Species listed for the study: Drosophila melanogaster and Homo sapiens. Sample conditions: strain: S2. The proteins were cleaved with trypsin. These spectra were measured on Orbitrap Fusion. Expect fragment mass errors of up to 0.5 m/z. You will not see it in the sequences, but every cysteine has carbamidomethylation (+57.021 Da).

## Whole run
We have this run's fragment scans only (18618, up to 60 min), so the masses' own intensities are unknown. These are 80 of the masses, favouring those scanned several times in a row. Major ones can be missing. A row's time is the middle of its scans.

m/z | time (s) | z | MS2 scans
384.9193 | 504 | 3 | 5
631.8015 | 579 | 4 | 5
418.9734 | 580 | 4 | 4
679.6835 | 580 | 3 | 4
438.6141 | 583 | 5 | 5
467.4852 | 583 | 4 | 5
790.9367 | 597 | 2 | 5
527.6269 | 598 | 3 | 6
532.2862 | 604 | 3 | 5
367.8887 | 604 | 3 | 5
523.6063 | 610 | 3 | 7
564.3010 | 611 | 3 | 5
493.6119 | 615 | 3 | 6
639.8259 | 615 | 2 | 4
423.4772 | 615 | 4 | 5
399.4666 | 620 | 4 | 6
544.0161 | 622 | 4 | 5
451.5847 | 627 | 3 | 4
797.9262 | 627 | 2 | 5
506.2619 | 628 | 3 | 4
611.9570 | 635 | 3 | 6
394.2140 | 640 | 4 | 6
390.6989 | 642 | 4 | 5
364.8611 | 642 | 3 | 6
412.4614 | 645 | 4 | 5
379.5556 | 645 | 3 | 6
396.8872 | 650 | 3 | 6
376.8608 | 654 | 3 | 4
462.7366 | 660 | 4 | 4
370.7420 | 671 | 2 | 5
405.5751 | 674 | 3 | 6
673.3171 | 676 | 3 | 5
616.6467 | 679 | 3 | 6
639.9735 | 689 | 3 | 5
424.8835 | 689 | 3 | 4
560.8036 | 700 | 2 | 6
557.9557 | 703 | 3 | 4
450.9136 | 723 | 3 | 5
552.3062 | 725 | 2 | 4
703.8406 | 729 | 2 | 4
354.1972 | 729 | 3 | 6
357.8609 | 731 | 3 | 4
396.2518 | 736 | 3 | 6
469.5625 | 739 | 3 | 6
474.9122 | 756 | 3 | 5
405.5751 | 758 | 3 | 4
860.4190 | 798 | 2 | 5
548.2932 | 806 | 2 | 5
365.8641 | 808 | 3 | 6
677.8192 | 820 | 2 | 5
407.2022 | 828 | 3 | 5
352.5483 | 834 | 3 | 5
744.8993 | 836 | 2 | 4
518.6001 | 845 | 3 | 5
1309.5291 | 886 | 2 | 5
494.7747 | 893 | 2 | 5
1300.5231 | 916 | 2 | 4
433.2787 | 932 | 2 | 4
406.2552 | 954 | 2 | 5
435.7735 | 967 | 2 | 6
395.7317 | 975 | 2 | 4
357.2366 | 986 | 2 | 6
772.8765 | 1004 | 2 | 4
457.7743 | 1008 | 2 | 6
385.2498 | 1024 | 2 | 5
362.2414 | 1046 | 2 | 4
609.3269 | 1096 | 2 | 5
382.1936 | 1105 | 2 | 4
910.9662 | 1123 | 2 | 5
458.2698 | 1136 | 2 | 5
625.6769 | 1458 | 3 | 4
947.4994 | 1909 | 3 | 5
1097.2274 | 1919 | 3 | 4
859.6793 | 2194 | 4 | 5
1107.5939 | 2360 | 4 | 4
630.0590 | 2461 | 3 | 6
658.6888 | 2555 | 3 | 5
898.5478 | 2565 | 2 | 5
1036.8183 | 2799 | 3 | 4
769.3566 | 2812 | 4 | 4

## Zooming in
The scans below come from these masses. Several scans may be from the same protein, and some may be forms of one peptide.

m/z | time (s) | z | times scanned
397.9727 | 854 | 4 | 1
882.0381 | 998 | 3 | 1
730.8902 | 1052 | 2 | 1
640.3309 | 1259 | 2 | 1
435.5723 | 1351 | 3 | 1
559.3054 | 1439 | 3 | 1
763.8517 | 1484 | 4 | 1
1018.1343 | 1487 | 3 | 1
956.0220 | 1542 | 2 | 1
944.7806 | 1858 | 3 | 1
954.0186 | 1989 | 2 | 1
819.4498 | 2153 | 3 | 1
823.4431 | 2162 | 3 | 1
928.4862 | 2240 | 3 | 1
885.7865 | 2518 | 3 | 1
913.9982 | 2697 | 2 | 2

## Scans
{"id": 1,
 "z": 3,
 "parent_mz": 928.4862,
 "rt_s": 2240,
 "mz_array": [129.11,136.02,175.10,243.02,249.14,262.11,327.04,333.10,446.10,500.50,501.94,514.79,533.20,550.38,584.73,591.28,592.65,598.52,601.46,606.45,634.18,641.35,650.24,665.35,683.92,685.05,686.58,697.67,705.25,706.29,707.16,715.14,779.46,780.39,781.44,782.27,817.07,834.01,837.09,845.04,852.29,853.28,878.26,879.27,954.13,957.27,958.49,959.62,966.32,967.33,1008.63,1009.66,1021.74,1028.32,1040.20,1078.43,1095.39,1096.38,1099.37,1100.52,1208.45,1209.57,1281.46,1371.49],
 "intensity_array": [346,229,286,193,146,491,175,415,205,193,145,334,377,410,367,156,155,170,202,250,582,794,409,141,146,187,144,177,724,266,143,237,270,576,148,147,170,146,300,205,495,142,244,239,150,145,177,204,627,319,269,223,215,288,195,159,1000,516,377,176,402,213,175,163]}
Peptide call: KVVAGGGCVEAALSIYLENFATSLASR, probability 0.99
Identified fragments:
y1 175.10
y2 262.11
y3 333.10
y4 446.10
y5 533.20
y6 634.18
y7 705.25
y8 852.29
y9 966.32
y10 1095.39
y11 1208.45
y12 1371.49
y16++ 878.26
b3 327.04
b10 957.27
b11++ 514.79
b12 1099.37
b12++ 550.38
b14++ 650.24
b17++ 845.04
b20++ 1040.20
y10-NH3 1078.43
y15-H2O++ 834.01
b14-H2O++ 641.35
b16-H2O++ 779.46
b11 or y19++ 1028.32
immonium Y 136.02
y7 isotope 706.29
y8 isotope 853.28
y9 isotope 967.33
y10 isotope 1096.38
b12 isotope 1100.52
y11 isotope 1209.57

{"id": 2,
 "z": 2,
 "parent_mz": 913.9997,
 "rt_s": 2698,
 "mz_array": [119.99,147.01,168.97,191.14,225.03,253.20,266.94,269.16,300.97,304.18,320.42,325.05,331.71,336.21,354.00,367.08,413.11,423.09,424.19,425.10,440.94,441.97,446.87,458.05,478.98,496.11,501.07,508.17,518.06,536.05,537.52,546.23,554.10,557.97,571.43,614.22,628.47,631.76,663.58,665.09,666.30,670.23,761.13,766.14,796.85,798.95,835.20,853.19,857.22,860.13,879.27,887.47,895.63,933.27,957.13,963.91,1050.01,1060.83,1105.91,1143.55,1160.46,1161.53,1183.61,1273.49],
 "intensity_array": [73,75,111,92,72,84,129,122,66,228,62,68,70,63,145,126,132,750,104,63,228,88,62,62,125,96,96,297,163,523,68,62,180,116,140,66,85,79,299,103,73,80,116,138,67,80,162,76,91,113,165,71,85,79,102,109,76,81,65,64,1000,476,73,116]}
Peptide call: (pyro)-QLESLLPALITFANEGK, probability 0.99
Identified fragments:
y1 147.01
y5 518.06
y6 665.09
y7 766.14
y8 879.27
y11 1160.46
y12 1273.49
b2 225.03
b3 354.00
b4 440.94
b5 554.10
b8 835.20
y5-NH3 501.07
y11-NH3 1143.55
b4-H2O 423.09
b5-H2O 536.05
a4 413.11
immonium F 119.99
b4-H2O isotope 424.19
b4 isotope 441.97
y11 isotope 1161.53

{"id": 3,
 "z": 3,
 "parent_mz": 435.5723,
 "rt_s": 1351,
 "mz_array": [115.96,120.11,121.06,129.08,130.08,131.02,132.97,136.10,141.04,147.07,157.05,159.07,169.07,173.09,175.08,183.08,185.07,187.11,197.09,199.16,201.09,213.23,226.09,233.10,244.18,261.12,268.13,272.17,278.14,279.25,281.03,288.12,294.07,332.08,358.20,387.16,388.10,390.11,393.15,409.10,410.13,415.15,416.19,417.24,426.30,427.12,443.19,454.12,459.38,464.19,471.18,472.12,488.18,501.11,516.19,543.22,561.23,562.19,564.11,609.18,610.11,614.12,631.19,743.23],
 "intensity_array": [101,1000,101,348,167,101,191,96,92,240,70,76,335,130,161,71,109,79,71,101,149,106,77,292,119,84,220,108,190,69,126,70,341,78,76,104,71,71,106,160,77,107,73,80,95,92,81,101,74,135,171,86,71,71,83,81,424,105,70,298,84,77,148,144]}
Peptide call: DKNICLPAVFK, probability 0.99
Identified fragments:
y1 147.07
y2 294.07
y3 393.15
y3++ 197.09
y4 464.19
y5 561.23
y5++ 281.03
b2 244.18
b3 358.20
b4 471.18
b5 631.19
y1-H2O 129.08
b2-H2O 226.09
b4-NH3 454.12
a4 443.19
immonium F 120.11
y5 isotope 562.19

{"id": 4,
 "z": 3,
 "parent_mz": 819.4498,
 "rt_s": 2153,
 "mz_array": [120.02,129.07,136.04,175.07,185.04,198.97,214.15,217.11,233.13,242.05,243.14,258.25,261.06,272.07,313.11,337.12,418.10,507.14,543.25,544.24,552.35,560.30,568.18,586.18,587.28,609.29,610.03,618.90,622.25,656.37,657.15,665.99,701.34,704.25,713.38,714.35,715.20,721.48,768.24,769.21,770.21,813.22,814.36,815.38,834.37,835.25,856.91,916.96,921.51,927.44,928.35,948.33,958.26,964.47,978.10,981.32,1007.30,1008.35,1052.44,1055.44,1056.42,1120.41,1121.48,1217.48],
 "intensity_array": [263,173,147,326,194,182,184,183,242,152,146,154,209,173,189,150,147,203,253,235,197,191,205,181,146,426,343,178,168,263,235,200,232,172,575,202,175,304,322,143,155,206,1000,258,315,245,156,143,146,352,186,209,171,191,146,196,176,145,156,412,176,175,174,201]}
Peptide call: IFSSMHISGEQLAQLTGIAALLR, probability 0.90
Identified fragments:
y1 175.07
y5 543.25
y5++ 272.07
y6 656.37
y7 713.38
y8 814.36
y9 927.44
b2 261.06
b11 1217.48
b11++ 609.29
b12++ 665.99
b13++ 701.34
a2 233.13
y10 or y20++ 1055.44
immonium F 120.02
y7 isotope 714.35
y8 isotope 815.38
y9 isotope 928.35

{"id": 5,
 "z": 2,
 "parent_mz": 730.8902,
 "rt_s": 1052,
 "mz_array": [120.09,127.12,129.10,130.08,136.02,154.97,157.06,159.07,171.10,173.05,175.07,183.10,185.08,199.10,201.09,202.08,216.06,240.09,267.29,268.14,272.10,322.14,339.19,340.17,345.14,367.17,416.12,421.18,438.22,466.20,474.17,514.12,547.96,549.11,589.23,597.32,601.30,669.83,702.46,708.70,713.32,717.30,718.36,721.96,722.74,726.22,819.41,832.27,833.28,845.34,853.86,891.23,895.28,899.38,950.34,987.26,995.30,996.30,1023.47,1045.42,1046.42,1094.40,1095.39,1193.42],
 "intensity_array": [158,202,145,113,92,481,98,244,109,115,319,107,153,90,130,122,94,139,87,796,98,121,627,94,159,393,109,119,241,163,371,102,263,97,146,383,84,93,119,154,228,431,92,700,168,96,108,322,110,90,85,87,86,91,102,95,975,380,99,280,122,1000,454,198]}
Peptide call: GPLVVYDKDEGLR, probability 0.99
Identified fragments:
y1 175.07
y3 345.14
y4 474.17
y5 589.23
y6 717.30
y7 832.27
y8 995.30
y9 1094.40
y9++ 547.96
y10 1193.42
y10++ 597.32
y12++ 702.46
b2 154.97
b3 268.14
b4 367.17
b5 466.20
y1-H2O 157.06
b7-H2O 726.22
a2 127.12
a3 240.09
a4 339.19
a5 438.22
a6 601.30
parent-H2O++ 721.96
immonium Y 136.02
y6 isotope 718.36
y7 isotope 833.28
y8 isotope 996.30
y9 isotope 1095.39

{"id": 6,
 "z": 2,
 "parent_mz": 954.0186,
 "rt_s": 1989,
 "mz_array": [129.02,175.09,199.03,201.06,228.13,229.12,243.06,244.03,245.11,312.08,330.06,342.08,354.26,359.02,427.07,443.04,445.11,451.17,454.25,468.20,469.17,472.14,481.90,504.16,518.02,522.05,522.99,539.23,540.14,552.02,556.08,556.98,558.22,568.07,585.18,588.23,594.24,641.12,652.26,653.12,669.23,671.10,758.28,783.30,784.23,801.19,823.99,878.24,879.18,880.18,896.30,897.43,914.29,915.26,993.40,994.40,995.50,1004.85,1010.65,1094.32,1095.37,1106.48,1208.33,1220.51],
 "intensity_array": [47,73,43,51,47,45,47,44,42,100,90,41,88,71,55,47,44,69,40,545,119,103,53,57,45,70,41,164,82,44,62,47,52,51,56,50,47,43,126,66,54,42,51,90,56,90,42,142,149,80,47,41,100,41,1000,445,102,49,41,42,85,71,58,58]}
Peptide call: LSELDENIPLMLAPPVR, probability 0.99
Identified fragments:
y1 175.09
y4 468.20
y5 539.23
y6 652.26
y7 783.30
y9 993.40
y11 1220.51
b2 201.06
b3 330.06
b4 443.04
b5 558.22
b7 801.19
b8 914.29
y4-NH3 451.17
b3-H2O 312.08
b6-H2O 669.23
y4 isotope 469.17
y6 isotope 653.12
b8 isotope 915.26
y9 isotope 994.40

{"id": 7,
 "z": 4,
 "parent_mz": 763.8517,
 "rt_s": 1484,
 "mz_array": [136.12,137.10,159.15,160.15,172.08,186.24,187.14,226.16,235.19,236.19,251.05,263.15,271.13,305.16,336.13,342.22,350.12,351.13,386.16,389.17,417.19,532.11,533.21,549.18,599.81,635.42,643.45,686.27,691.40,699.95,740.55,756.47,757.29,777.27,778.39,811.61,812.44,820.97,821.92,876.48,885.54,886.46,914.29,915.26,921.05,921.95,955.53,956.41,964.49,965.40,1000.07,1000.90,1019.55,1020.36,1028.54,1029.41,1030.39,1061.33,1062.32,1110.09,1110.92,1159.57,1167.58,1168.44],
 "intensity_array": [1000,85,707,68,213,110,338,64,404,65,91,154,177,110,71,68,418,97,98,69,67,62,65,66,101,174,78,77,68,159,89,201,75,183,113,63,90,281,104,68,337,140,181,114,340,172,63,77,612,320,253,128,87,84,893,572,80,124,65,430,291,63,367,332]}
Peptide call: SVYVGNVDYGASAEELEAHFHGCGTINR, probability 0.99
Identified fragments:
y7 777.27
y7++ 389.17
y8 914.29
y9 1061.33
y10++ 599.81
y11++ 635.42
y12++ 699.95
y13++ 756.47
y14++ 820.97
y15++ 885.54
y16++ 921.05
y17++ 964.49
y17+++ 643.45
y18++ 1000.07
y19++ 1028.54
y19+++ 686.27
y20++ 1110.09
y20+++ 740.55
y21++ 1167.58
b2 187.14
b3 350.12
y2-H2O 271.13
y15-H2O++ 876.48
y17-H2O++ 955.53
y19-H2O++ 1019.55
a2 159.15
immonium Y 136.12
b3 isotope 351.13
y7 isotope 778.39
y8 isotope 915.26
y9 isotope 1062.32

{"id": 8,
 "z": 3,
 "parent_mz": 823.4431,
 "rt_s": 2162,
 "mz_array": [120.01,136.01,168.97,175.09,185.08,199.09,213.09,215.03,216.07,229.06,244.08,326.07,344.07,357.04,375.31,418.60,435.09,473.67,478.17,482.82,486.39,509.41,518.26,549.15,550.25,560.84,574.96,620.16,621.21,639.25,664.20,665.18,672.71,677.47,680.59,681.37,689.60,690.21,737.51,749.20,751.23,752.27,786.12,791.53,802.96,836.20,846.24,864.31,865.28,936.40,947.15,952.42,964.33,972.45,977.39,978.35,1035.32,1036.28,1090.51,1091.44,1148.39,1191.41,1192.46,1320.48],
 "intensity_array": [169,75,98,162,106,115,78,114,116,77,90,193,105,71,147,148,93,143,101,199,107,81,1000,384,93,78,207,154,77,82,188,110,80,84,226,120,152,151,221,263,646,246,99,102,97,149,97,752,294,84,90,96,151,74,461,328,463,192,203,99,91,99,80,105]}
Peptide call: HVLQAAESQAIETLLISDNLFR, probability 0.99
Identified fragments:
y1 175.09
y3 435.09
y5 664.20
y6 751.23
y7 864.31
y8 977.39
y9 1090.51
y10 1191.41
y11 1320.48
b4 478.17
b6 620.16
b7 749.20
b7++ 375.31
b8 836.20
b8++ 418.60
b9 964.33
b9++ 482.82
b10 1035.32
b10++ 518.26
b11 1148.39
b11++ 574.96
b12++ 639.25
b13++ 689.60
b15++ 802.96
y4 or b5 549.15
immonium F 120.01
b6 isotope 621.21
y6 isotope 752.27
y7 isotope 865.28
y8 isotope 978.35
b10 isotope 1036.28
y9 isotope 1091.44
y10 isotope 1192.46

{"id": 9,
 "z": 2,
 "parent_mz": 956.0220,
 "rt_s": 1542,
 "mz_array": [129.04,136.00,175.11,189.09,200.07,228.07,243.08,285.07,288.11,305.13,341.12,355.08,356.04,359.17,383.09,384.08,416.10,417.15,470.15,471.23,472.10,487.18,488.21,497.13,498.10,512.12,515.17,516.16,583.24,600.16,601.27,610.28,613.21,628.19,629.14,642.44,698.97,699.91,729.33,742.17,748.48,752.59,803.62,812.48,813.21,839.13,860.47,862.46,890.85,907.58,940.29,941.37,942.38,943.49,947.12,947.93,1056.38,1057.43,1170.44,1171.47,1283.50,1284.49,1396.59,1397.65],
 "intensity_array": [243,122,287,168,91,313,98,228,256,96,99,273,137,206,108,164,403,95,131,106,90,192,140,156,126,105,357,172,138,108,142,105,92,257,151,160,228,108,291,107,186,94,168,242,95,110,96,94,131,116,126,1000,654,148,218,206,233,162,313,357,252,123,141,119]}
Peptide call: MGVQVLINDPDKLEAIR, probability 0.99
Identified fragments:
y1 175.11
y3 359.17
y5 601.27
y6 729.33
y8 941.37
y9 1056.38
y10 1170.44
y11 1283.50
y11++ 642.44
y12 1396.59
y12++ 698.97
y13++ 748.48
b2 189.09
b4 416.10
b5 515.17
b6 628.19
y3-H2O 341.12
y4-H2O 470.15
y5-H2O 583.24
b5-H2O 497.13
b6-H2O 610.28
a5 487.18
a6 600.16
y2 or b3 288.11
y14++ or b15++ 812.48
parent-H2O++ 947.12
b4 isotope 417.15
y8 isotope 942.38
y9 isotope 1057.43
y11 isotope 1284.49
y12 isotope 1397.65

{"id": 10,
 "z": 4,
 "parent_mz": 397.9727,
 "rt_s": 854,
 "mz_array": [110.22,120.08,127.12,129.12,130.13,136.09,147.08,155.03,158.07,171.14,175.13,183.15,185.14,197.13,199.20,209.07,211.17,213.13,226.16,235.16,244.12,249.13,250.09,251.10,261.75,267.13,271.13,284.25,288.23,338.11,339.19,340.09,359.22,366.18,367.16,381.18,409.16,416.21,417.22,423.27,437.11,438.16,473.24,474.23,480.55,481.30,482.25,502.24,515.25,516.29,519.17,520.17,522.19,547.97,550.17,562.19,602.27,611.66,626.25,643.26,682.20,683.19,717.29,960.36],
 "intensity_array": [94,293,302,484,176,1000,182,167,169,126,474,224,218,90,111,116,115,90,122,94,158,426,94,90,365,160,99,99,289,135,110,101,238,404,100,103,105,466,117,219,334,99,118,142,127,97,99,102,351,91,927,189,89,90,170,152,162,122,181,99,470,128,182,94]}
Against scan 5, this peptide measures about 128.10 Da heavier. The peaks in common include that scan's b2. Moved by the same mass, divided by the ion's charge: that scan's y3 to 473.24 (y4 here), y4 to 602.27 (y5 here), y5 to 717.29 (y6 here), y7 to 960.36 (y8 here), y9++ to 611.66 (y10++ here).
Peptide call: GPLVVYDKDEGLRK, probability 0.99
Identified fragments:
y1 147.08
y3 416.21
y4 473.24
y5 602.27
y6 717.29
y6++ 359.22
y7++ 423.27
y8 960.36
y8++ 480.55
y9++ 562.19
y10++ 611.66
b2 155.03
b8++ 437.11
y1-H2O 129.12
a2 127.12
immonium Y 136.09
y3 isotope 417.22

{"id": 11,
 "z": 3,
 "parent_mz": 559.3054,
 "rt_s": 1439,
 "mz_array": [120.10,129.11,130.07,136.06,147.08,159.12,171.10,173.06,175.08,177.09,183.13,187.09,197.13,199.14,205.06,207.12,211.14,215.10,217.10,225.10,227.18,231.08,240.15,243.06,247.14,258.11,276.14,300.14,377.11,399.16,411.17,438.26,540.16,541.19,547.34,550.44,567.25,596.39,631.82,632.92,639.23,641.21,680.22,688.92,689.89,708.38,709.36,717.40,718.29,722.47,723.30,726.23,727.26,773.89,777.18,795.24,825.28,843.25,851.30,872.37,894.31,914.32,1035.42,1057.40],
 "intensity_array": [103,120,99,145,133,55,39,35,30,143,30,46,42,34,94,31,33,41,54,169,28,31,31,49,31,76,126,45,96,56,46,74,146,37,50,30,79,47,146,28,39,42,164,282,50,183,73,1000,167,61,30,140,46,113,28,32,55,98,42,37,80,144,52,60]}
Peptide call: (ac)-SLGNARPLVSVYTEK, probability 0.99
Identified fragments:
y1 147.08
y2 276.14
y3 377.11
y4 540.16
y5 639.23
y6 726.23
y9 1035.42
y10++ 596.39
y11++ 631.82
y12++ 688.92
y13++ 717.40
y14++ 773.89
b2 243.06
b3 300.14
y1-H2O 129.11
y2-H2O 258.11
b2-H2O 225.10
a2 215.10
y13-H2O++ or y6-H2O 708.38
immonium Y 136.06
y4 isotope 541.19
y6 isotope 727.26

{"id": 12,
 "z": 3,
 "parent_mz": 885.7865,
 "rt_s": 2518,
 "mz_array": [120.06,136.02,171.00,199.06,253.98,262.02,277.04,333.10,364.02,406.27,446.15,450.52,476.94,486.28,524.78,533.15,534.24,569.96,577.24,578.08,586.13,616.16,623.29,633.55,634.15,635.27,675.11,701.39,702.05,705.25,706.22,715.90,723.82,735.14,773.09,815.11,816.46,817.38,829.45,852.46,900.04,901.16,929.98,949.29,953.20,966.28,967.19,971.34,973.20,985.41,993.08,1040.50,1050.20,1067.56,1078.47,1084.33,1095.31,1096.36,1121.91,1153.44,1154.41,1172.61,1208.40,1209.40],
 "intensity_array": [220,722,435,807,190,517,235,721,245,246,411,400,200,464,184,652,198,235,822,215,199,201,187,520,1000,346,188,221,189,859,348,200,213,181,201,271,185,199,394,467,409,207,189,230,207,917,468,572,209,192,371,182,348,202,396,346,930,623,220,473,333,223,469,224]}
Compared with scan 1, the neutral mass is about 128.10 Da lighter. The peaks in common include that scan's y4, y5, y6, y7, y8, y9, y10 and y11. Shifted by that mass, divided by the ion's charge: that scan's b3 to 199.06 (b2 here), b10 to 829.45 (b9 here), b12 to 971.34 (b11 here), b14++ to 586.13 (b13++ here).
Peptide call: VVAGGGCVEAALSIYLENFATSLASR, probability 0.99
Identified fragments:
y2 262.02
y3 333.10
y4 446.15
y5 533.15
y6 634.15
y7 705.25
y8 852.46
y9 966.28
y10 1095.31
y11 1208.40
b2 199.06
b9 829.45
b11 971.34
b12 1084.33
b13++ 586.13
y6-H2O 616.16
y9-NH3 949.29
b11-H2O 953.20
b13-H2O++ 577.24
a2 171.00
immonium F 120.06
immonium Y 136.02
y5 isotope 534.24
y6 isotope 635.27
y7 isotope 706.22
y9 isotope 967.19
y10 isotope 1096.36
y11 isotope 1209.40

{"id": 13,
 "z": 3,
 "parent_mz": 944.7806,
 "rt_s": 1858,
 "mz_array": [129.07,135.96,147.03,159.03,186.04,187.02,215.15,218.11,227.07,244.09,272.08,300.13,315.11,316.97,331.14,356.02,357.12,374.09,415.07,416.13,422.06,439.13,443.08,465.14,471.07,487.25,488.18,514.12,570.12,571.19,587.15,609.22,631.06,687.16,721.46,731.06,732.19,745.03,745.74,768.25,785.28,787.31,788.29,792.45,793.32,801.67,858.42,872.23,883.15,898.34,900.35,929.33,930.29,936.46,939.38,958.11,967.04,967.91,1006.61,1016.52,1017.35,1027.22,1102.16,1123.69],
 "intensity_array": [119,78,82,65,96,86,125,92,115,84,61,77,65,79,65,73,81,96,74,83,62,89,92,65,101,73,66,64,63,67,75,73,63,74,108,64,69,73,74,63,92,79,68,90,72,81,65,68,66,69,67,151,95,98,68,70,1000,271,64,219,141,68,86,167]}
Peptide call: GMQGNVTLVPEESEDMWHAYNLIAK, probability 0.99
Identified fragments:
y1 147.03
y2 218.11
y3 331.14
y6 721.46
y7 792.45
y8 929.33
y12++ 745.74
y16++ 967.04
y17++ 1016.52
y19++ 1123.69
b3 316.97
b4 374.09
b6 587.15
b9 900.35
y1-H2O 129.07
b3-NH3 300.13
b4-H2O 356.02
b4-NH3 357.12
b5-NH3 471.07
b15-H2O++ or b15-NH3++ 785.28
immonium Y 135.96
immonium W 159.03
y8 isotope 930.29

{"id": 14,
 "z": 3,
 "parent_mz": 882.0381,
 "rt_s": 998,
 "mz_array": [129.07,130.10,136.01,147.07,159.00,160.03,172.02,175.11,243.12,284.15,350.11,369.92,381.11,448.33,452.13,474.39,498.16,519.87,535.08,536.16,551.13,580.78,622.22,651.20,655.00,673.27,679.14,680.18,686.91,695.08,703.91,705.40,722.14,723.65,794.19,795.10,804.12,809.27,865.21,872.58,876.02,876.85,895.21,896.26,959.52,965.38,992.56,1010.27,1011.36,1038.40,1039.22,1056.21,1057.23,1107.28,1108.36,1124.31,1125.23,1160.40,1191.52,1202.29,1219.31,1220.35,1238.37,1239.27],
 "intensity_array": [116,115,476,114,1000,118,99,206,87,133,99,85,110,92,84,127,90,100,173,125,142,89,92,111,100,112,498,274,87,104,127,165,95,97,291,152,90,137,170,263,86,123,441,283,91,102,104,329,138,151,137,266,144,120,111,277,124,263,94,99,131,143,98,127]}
Peptide call: no reliable match

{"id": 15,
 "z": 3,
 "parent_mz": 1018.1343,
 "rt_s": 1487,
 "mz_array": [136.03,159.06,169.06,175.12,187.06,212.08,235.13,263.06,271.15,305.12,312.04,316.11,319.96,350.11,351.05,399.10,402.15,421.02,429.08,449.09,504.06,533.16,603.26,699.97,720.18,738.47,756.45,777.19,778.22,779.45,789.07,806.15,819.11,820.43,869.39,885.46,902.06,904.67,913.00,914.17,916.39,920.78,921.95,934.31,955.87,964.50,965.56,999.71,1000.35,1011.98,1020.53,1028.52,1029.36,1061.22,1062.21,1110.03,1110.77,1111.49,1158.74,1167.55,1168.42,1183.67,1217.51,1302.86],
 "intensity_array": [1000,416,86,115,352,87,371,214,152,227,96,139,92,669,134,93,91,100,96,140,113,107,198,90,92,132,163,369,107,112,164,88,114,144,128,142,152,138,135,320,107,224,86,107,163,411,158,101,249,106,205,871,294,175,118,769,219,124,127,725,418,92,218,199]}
Same neutral mass as scan 7, in a different charge state and at about the same time. Shared peaks include scan 7's y13++, y15++, y16++, y17++, y18++, y19++, y20++ and y21++.
Peptide call: SVYVGNVDYGASAEELEAHFHGCGTINR, probability 0.99
Identified fragments:
y1 175.12
y3 402.15
y6 720.18
y7 777.19
y8 914.17
y9 1061.22
y12++ 699.97
y13++ 756.45
y15++ 885.46
y16++ 920.78
y17++ 964.50
y18++ 1000.35
y19++ 1028.52
y20++ 1110.03
y21++ 1167.55
y24++ 1302.86
b2 187.06
b3 350.11
b4 449.09
a2 159.06
immonium Y 136.03
b3 isotope 351.05
y7 isotope 778.22
y9 isotope 1062.21

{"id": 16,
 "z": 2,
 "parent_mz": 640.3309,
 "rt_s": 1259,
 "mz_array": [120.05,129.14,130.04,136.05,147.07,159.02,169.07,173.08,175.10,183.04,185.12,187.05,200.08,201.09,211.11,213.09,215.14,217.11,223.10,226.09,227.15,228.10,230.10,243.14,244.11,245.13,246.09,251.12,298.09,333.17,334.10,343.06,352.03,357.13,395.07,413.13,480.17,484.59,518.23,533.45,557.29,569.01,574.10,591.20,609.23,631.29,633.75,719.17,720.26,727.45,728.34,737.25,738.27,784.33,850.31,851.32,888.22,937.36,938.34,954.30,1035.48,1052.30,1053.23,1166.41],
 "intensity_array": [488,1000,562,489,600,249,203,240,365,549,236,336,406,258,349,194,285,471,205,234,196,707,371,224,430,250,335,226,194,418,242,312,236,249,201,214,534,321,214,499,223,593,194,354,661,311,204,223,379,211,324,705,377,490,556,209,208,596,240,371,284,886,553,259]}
Peptide call: LNDSLQEFSVK, probability 0.99
Identified fragments:
y1 147.07
y2 246.09
y3 333.17
y4 480.17
y5 609.23
y6 737.25
y7 850.31
y8 937.36
y9 1052.30
y10 1166.41
b2 228.10
b3 343.06
y9-NH3 1035.48
b2-NH3 211.11
b4-NH3 413.13
a2 200.08
parent-H2O++ 631.29
immonium F 120.05
y6 isotope 738.27
y7 isotope 851.32
y8 isotope 938.34
y9 isotope 1053.23

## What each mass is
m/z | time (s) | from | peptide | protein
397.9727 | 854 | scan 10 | GPLVVYDKDEGLRK | RpL4
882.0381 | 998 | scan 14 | unlabelled | -
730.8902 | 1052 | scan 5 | GPLVVYDKDEGLR | RpL4
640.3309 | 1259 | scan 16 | LNDSLQEFSVK | Lint-1
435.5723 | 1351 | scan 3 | DKNICLPAVFK | RpL4
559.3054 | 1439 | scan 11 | (ac)-SLGNARPLVSVYTEK | RpL4
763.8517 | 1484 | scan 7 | SVYVGNVDYGASAEELEAHFHGCGTINR | Pabp2
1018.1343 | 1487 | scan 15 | SVYVGNVDYGASAEELEAHFHGCGTINR | Pabp2
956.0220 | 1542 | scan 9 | MGVQVLINDPDKLEAIR | CCT1
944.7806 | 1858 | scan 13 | GMQGNVTLVPEESEDMWHAYNLIAK | pelo
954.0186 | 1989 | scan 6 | LSELDENIPLMLAPPVR | Lint-1
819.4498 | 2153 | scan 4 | IFSSMHISGEQLAQLTGIAALLR | pelo
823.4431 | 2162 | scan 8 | HVLQAAESQAIETLLISDNLFR | pelo
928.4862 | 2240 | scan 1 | KVVAGGGCVEAALSIYLENFATSLASR | CCT1
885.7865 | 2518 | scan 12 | VVAGGGCVEAALSIYLENFATSLASR | CCT1
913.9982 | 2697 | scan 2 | (pyro)-QLESLLPALITFANEGK | tefu

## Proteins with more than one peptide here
- Scans 1, 9 and 12: 3 peptides of T-complex protein 1 subunit alpha (CCT1, P12613). These scans cover residues 251-267 and 410-436 of its 557 residues.
- Scans 3, 5, 10 and 11: 4 peptides of Large ribosomal subunit protein uL4 (RpL4, P09180). These scans cover residues 2-16, 22-32 and 209-222 of its 401 residues.
- Scans 4, 8 and 13: 3 peptides of Protein pelota (pelo, P48612). These scans cover residues 11-35, 298-319 and 345-367 of its 395 residues.
- Scans 6 and 16: 2 peptides of GM06687p (Lint-1, Q95S76). These scans cover residues 88-98 and 164-180 of its 602 residues.